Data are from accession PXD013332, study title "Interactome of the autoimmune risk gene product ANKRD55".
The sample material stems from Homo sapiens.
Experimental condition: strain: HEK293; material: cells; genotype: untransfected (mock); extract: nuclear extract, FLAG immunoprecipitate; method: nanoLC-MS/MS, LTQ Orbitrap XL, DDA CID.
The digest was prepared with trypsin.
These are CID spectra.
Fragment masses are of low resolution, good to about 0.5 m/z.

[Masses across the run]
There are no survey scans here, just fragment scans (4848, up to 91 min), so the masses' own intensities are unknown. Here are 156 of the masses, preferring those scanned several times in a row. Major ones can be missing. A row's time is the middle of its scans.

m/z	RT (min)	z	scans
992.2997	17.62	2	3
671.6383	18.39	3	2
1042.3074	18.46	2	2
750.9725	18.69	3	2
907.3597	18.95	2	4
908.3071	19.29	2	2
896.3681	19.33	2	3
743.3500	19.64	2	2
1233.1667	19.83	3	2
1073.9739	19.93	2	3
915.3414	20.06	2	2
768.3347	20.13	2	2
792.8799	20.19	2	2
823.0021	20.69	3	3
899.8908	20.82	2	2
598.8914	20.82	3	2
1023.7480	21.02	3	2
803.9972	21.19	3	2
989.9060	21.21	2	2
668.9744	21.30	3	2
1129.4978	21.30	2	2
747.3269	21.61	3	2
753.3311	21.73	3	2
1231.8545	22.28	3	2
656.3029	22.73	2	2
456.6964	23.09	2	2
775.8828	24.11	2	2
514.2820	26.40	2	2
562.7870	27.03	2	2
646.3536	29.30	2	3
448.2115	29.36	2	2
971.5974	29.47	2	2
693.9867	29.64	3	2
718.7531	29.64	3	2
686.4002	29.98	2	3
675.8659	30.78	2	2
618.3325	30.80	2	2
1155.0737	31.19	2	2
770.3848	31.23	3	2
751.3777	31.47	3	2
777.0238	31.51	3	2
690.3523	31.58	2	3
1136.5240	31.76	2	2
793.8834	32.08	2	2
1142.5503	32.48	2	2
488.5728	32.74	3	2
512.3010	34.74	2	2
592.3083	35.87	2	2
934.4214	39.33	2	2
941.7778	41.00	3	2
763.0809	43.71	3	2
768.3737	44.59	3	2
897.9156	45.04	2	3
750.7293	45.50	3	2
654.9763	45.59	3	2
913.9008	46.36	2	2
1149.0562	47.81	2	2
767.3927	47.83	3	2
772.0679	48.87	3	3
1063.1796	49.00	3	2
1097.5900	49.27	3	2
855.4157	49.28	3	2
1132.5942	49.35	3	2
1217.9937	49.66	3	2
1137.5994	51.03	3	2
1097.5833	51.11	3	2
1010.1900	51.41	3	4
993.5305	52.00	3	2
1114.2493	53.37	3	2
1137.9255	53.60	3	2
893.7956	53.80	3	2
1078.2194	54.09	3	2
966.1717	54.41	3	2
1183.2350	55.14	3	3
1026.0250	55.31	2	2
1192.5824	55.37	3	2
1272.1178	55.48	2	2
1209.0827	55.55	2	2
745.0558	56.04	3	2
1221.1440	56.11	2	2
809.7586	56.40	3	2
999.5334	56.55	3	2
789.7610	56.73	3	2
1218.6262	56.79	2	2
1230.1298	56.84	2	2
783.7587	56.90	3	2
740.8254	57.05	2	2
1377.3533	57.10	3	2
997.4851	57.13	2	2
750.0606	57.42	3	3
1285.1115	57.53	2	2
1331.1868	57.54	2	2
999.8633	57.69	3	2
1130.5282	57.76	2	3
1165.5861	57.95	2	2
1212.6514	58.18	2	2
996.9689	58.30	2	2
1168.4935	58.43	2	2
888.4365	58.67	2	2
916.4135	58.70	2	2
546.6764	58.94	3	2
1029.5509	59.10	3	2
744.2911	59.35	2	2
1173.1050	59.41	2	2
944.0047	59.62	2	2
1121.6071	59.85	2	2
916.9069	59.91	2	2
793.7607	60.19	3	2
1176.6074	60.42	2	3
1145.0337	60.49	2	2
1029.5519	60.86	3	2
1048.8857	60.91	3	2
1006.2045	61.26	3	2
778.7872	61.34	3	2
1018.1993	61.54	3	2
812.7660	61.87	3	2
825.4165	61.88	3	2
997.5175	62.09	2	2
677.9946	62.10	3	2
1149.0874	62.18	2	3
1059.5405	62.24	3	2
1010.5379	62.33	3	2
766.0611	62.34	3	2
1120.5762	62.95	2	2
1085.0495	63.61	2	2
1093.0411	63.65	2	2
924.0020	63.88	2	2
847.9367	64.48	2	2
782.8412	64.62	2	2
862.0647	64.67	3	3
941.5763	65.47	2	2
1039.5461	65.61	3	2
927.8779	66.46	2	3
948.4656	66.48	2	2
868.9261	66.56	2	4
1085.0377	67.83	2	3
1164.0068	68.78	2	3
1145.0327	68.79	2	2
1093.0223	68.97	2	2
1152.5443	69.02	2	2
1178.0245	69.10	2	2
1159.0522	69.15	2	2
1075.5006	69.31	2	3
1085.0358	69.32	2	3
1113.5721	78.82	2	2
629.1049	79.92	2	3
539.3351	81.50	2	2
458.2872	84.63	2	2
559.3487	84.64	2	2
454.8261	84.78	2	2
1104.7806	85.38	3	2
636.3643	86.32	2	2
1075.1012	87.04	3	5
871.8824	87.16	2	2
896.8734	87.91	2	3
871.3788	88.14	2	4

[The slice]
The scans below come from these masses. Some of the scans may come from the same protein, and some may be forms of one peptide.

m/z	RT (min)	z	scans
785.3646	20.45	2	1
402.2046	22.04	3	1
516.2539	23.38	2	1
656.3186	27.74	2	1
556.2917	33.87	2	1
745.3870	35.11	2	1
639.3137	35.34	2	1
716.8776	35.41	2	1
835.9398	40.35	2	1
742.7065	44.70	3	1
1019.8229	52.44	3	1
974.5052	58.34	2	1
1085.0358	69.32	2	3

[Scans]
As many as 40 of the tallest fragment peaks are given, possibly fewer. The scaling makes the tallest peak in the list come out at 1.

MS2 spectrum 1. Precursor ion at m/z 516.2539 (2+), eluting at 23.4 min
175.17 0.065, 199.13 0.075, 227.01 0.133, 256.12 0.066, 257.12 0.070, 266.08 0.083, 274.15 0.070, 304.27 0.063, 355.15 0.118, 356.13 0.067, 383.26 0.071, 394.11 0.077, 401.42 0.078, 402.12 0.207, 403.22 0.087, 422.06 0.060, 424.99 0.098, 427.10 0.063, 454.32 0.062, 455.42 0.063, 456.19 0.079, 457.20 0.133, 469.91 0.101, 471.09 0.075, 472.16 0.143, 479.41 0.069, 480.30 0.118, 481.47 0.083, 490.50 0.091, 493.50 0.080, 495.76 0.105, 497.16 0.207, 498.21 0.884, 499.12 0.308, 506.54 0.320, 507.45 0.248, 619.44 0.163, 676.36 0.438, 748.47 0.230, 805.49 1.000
Rank 1: LLEGEE(cam)ER
Confidence in the match: tentative
Other contenders: LLEGEEE(cam)R, doubtful; LLEGE(cam)EER, doubtful
Positional isomers that this scan does not fully resolve.
Source protein: Lamin-B1 (LMNB1, P20700) (or a close relative), if the peptide is right
Interpreted peaks for the first candidate: 175.17 is y1; 304.27 is y2; 490.50 is y3; 619.44 is y4; 676.36 is y5; 805.49 is y6

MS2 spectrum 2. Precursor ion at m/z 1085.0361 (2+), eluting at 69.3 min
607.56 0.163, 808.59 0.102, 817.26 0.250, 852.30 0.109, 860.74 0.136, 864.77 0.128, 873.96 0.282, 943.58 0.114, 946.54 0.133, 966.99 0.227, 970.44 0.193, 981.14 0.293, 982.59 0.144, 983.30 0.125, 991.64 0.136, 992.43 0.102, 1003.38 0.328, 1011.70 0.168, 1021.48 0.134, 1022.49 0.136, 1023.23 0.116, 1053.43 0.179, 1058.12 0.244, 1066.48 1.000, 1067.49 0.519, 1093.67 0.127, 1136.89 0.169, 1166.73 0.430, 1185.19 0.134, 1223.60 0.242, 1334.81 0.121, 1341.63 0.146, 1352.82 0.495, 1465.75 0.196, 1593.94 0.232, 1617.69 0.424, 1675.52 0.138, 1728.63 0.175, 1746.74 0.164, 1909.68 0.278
Rank 1: ADLEM(ox)QIESLTE(cam)ELAYLK
Confidence in the match: doubtful
Other contenders: ADLEM(ox)QIE(cam)SLTEELAYLK, doubtful; ADLEM(ox)QIESLTEE(cam)LAYLK, doubtful
Positional isomers that this scan does not fully resolve.
Source protein: Keratin, type I cytoskeletal 10 (KRT10, P13645) (or a close relative), a common contaminant, if the peptide is right
Interpreted peaks for the first candidate: 607.56 is y5; 817.26 is b7; 946.54 is b8; 1223.60 is y10; 1352.82 is y11; 1465.75 is y12; 1593.94 is y13; 1675.52 is b14; 1728.63 is b15-H2O; 1746.74 is b15; 1909.68 is b16

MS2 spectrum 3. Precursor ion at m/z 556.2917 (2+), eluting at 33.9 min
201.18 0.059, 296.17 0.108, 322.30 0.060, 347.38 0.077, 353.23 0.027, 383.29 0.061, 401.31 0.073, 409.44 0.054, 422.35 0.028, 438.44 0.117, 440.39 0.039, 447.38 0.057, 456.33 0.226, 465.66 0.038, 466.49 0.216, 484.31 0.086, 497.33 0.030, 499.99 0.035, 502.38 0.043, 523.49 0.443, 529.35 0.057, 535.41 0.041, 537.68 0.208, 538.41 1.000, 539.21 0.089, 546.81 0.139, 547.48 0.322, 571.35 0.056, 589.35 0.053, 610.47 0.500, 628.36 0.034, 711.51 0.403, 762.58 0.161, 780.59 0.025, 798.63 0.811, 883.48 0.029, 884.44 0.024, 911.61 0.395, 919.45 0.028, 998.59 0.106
Rank 1: ISISTSGGSFR
Confidence in the match: confident
Source protein: Keratin, type II cytoskeletal 5 (KRT5, P13647) (or a close relative), a common contaminant
Interpreted peaks: 201.18 is b2; 296.17 is b3-H2O; 322.30 is y2; 383.29 is b4-H2O; 401.31 is b4; 409.44 is y3; 456.33 is y9^2; 466.49 is y4; 484.31 is b5-H2O; 499.99 is y10^2; 502.38 is b5; 523.49 is y5; 547.48 is parent-H2O^2; 571.35 is b6-H2O; 589.35 is b6; 610.47 is y6; 628.36 is b7-H2O; 711.51 is y7; 762.58 is a9; 780.59 is y8-H2O; 798.63 is y8; 911.61 is y9; 919.45 is b10-H2O; 998.59 is y10

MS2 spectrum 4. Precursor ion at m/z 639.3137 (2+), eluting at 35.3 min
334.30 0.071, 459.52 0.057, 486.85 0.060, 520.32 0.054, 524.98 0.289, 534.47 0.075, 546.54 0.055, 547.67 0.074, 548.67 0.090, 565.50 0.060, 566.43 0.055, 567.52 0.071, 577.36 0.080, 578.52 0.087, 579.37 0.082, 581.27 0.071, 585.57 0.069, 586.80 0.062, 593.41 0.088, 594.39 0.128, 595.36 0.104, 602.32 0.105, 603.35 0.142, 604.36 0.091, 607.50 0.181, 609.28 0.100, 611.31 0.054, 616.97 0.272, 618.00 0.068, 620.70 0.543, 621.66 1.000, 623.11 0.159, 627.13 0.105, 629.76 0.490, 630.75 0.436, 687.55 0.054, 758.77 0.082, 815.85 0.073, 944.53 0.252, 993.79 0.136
Rank 1: M(ox)SVE(cam)ADINGLR
Confidence in the match: doubtful
Source protein: Keratin, type I cytoskeletal 14 (KRT14, P02533) (or a close relative), a common contaminant, if the peptide is right
Interpreted peaks: 334.30 is b3; 520.32 is b4; 687.55 is y6; 944.53 is y8

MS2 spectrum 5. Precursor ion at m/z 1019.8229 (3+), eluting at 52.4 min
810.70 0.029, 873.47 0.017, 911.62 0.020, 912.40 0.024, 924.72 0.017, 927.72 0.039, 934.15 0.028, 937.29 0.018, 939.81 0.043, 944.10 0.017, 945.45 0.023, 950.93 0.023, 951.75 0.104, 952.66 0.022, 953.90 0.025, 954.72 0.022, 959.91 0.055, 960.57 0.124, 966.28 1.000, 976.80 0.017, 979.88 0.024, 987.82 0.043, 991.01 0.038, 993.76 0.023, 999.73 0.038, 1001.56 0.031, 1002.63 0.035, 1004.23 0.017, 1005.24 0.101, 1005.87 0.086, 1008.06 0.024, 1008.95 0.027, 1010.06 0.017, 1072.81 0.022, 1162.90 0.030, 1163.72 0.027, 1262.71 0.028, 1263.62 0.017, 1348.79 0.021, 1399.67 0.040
Rank 1: unidentified

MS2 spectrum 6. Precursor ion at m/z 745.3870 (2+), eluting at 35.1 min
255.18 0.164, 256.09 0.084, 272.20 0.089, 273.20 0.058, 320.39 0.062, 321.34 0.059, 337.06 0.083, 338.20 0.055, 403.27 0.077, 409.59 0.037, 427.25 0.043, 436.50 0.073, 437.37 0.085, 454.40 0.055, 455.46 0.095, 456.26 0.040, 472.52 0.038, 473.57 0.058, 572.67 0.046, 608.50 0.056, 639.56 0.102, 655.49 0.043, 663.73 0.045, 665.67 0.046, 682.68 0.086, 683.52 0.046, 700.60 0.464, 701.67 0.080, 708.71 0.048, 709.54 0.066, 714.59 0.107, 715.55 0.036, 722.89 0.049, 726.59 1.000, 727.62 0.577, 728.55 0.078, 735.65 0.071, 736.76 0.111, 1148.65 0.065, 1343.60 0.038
Rank 1: VLEGNE(cam)QFINAAK
Confidence in the match: doubtful
Other contenders: VLE(cam)GNEQFINAAK, doubtful
Positional isomers that this scan does not fully resolve.
Source protein: Trypsin (P00761, Sus scrofa) (or a close relative), a common contaminant, if the peptide is right
Interpreted peaks for the first candidate: 272.20 is y3-NH3; 403.27 is y4; 639.56 is y11^2; 1148.65 is y10; 1343.60 is b12

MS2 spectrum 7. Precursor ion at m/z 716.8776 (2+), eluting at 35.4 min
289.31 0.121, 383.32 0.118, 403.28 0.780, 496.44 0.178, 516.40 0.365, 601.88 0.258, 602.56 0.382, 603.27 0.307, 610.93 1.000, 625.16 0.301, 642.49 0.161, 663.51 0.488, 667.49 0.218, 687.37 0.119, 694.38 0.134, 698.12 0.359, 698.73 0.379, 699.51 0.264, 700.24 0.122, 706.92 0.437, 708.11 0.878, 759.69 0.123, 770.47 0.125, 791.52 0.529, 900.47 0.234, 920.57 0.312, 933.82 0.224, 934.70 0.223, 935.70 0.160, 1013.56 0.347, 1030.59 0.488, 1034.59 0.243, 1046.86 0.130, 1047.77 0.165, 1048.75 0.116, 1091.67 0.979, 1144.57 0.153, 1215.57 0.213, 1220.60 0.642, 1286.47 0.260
Rank 1: VLEGNEQFINAAK
Confidence in the match: confident
Source protein: Trypsin (P00761, Sus scrofa) (or a close relative), a common contaminant
Interpreted peaks: 289.31 is y3; 403.28 is y4; 496.44 is b5-NH3; 516.40 is y5; 601.88 is y11-H2O^2; 610.93 is y11^2; 642.49 is b6; 663.51 is y6; 667.49 is y12^2; 708.11 is parent-H2O^2; 770.47 is b7; 791.52 is y7; 900.47 is b8-NH3; 920.57 is y8; 1013.56 is b9-NH3; 1030.59 is b9; 1034.59 is y9; 1091.67 is y10; 1144.57 is b10; 1215.57 is b11; 1220.60 is y11

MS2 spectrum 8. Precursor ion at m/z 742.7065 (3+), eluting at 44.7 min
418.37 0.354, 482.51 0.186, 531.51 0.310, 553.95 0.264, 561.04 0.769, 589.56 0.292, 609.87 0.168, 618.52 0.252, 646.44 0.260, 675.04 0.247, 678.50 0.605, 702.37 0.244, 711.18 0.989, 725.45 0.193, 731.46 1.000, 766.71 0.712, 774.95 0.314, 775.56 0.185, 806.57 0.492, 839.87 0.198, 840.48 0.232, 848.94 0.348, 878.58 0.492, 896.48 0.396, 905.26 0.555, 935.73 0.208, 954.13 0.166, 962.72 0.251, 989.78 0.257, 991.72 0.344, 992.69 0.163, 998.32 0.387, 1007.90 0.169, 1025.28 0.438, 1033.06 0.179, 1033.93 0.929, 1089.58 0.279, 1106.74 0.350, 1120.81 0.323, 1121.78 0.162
Rank 1: unassigned

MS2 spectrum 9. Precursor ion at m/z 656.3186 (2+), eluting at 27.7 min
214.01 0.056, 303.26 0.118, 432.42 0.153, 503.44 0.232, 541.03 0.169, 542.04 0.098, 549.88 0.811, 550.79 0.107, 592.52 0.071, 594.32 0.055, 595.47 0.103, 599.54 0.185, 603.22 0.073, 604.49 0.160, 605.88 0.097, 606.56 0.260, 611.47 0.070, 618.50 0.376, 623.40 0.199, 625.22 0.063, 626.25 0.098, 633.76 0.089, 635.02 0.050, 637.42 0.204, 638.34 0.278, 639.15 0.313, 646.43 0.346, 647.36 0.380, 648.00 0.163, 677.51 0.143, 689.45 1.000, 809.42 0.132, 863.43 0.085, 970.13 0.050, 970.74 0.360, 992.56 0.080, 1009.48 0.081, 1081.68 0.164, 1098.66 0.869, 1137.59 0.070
Rank 1: none found

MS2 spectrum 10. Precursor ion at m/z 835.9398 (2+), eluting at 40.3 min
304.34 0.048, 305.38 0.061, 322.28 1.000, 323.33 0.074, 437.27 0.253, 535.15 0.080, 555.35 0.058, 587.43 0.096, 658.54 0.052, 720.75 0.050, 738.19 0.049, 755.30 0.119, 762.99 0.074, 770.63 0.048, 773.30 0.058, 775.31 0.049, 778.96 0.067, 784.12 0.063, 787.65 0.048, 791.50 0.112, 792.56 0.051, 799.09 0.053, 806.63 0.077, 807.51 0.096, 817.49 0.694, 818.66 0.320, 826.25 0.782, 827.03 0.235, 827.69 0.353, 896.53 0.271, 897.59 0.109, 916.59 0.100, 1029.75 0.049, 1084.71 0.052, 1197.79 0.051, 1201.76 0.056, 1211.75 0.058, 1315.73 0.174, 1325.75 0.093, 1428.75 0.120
Rank 1: NKLND(cam)LEEALQQAK
Confidence in the match: fairly confident
Source protein: Keratin, type II cytoskeletal 2 epidermal (KRT2, P35908) (or a close relative), a common contaminant
Interpreted peaks: 587.43 is y5; 755.30 is b6; 762.99 is b13^2; 778.96 is y13^2; 916.59 is y8; 1029.75 is y9; 1084.71 is b9; 1197.79 is b10; 1201.76 is y10; 1315.73 is y11; 1325.75 is b11; 1428.75 is y12

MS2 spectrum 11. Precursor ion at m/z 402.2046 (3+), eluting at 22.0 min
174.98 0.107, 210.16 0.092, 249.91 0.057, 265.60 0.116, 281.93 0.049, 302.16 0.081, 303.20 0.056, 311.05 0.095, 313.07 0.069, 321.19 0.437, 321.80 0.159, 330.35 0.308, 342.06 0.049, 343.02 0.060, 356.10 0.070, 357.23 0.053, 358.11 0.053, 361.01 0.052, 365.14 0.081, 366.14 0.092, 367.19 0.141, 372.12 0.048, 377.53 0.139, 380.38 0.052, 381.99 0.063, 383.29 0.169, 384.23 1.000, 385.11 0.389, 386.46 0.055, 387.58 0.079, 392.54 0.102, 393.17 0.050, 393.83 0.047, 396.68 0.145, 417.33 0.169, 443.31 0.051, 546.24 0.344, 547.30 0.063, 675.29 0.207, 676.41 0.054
Rank 1: MEREIEELR
Confidence in the match: tentative
Source protein: Serine/threonine-protein kinase 3 (STK3, Q13188), if the peptide is right
Interpreted peaks: 174.98 is y1; 321.19 is b5-H2O^2 or y5-H2O^2; 330.35 is y5^2 or b5^2; 417.33 is y3 or b3; 546.24 is y4 or b4

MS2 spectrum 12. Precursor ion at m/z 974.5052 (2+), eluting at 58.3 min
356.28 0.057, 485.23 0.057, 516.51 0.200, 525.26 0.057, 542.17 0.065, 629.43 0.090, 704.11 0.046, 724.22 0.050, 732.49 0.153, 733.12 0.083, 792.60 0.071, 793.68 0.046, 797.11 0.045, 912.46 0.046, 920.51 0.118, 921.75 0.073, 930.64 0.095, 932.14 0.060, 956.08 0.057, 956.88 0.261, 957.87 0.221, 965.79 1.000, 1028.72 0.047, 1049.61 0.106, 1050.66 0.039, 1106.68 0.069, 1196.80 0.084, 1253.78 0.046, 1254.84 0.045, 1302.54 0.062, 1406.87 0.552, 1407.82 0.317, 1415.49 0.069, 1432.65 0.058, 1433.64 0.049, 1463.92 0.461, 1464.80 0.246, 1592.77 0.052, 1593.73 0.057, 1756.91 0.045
Rank 1: QNLEPLFE(cam)QYINNLR
Confidence in the match: tentative
Other contenders: QNLE(cam)PLFEQYINNLR, doubtful
Positional isomers that this scan does not fully resolve.
Source protein: Keratin, type II cytoskeletal 5 (KRT5, P13647) (or a close relative), a common contaminant, if the peptide is right
Interpreted peaks for the first candidate: 356.28 is b3; 485.23 is b4; 516.51 is y4; 629.43 is y5; 732.49 is y11^2; 792.60 is y6; 793.68 is y6 M+1; 797.11 is y12^2; 920.51 is y7; 965.79 is parent-H2O^2; 1028.72 is b8; 1106.68 is y8; 1253.78 is y9; 1254.84 is y9 M+1; 1302.54 is b10-NH3; 1432.65 is b11; 1433.64 is b11 M+1; 1463.92 is y11; 1464.80 is y11 M+1; 1592.77 is y12; 1593.73 is y12 M+1; 1756.91 is b14-NH3

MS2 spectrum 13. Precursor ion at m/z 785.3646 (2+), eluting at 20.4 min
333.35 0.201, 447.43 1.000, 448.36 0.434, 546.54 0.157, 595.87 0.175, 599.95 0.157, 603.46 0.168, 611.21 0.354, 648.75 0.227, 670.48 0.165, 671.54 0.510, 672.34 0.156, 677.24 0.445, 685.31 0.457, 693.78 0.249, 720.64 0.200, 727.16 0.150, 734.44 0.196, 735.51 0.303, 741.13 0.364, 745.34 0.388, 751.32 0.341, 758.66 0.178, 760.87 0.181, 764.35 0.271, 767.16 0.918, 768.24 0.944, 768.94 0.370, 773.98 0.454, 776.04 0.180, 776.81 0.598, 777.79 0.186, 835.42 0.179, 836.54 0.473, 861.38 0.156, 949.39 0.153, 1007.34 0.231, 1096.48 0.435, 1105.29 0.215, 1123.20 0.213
Rank 1: LSSE(cam)M(ox)NTSTVNSAR
Confidence in the match: leaning
Source protein: Lamin-B1 (LMNB1, P20700), if the peptide is right
Interpreted peaks: 333.35 is y3; 447.43 is y4; 546.54 is y5; 603.46 is b5-H2O; 734.44 is y7; 735.51 is b6; 776.81 is parent-H2O^2; 836.54 is b7; 1096.48 is y10

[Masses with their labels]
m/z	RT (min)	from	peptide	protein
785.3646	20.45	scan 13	LSSE(cam)M(ox)NTSTVNSAR (uncertain)	LMNB1, if the peptide is right
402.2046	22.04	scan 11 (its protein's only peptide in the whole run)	MEREIEELR (uncertain)	STK3, if the peptide is right (rests on one peptide)
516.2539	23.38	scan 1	LLEGEE(cam)ER (uncertain)	LMNB1 (or a close relative), if the peptide is right
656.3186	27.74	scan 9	unassigned	-
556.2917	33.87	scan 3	ISISTSGGSFR	KRT5 (or a close relative), a contaminant
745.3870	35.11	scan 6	VLEGNE(cam)QFINAAK (only a guess)	Trypsin (P00761) of Sus scrofa (or a close relative), a contaminant, if the peptide is right
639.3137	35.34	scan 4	M(ox)SVE(cam)ADINGLR (only a guess)	KRT14 (or a close relative), a contaminant, if the peptide is right
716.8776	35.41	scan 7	VLEGNEQFINAAK	Trypsin (P00761) of Sus scrofa (or a close relative), a contaminant
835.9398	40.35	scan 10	NKLND(cam)LEEALQQAK	KRT2 (or a close relative), a contaminant
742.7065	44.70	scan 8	unassigned	-
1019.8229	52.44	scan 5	unassigned	-
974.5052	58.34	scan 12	QNLEPLFE(cam)QYINNLR (uncertain)	KRT5 (or a close relative), a contaminant, if the peptide is right
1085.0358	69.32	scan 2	ADLEM(ox)QIESLTE(cam)ELAYLK (only a guess)	KRT10 (or a close relative), a contaminant, if the peptide is right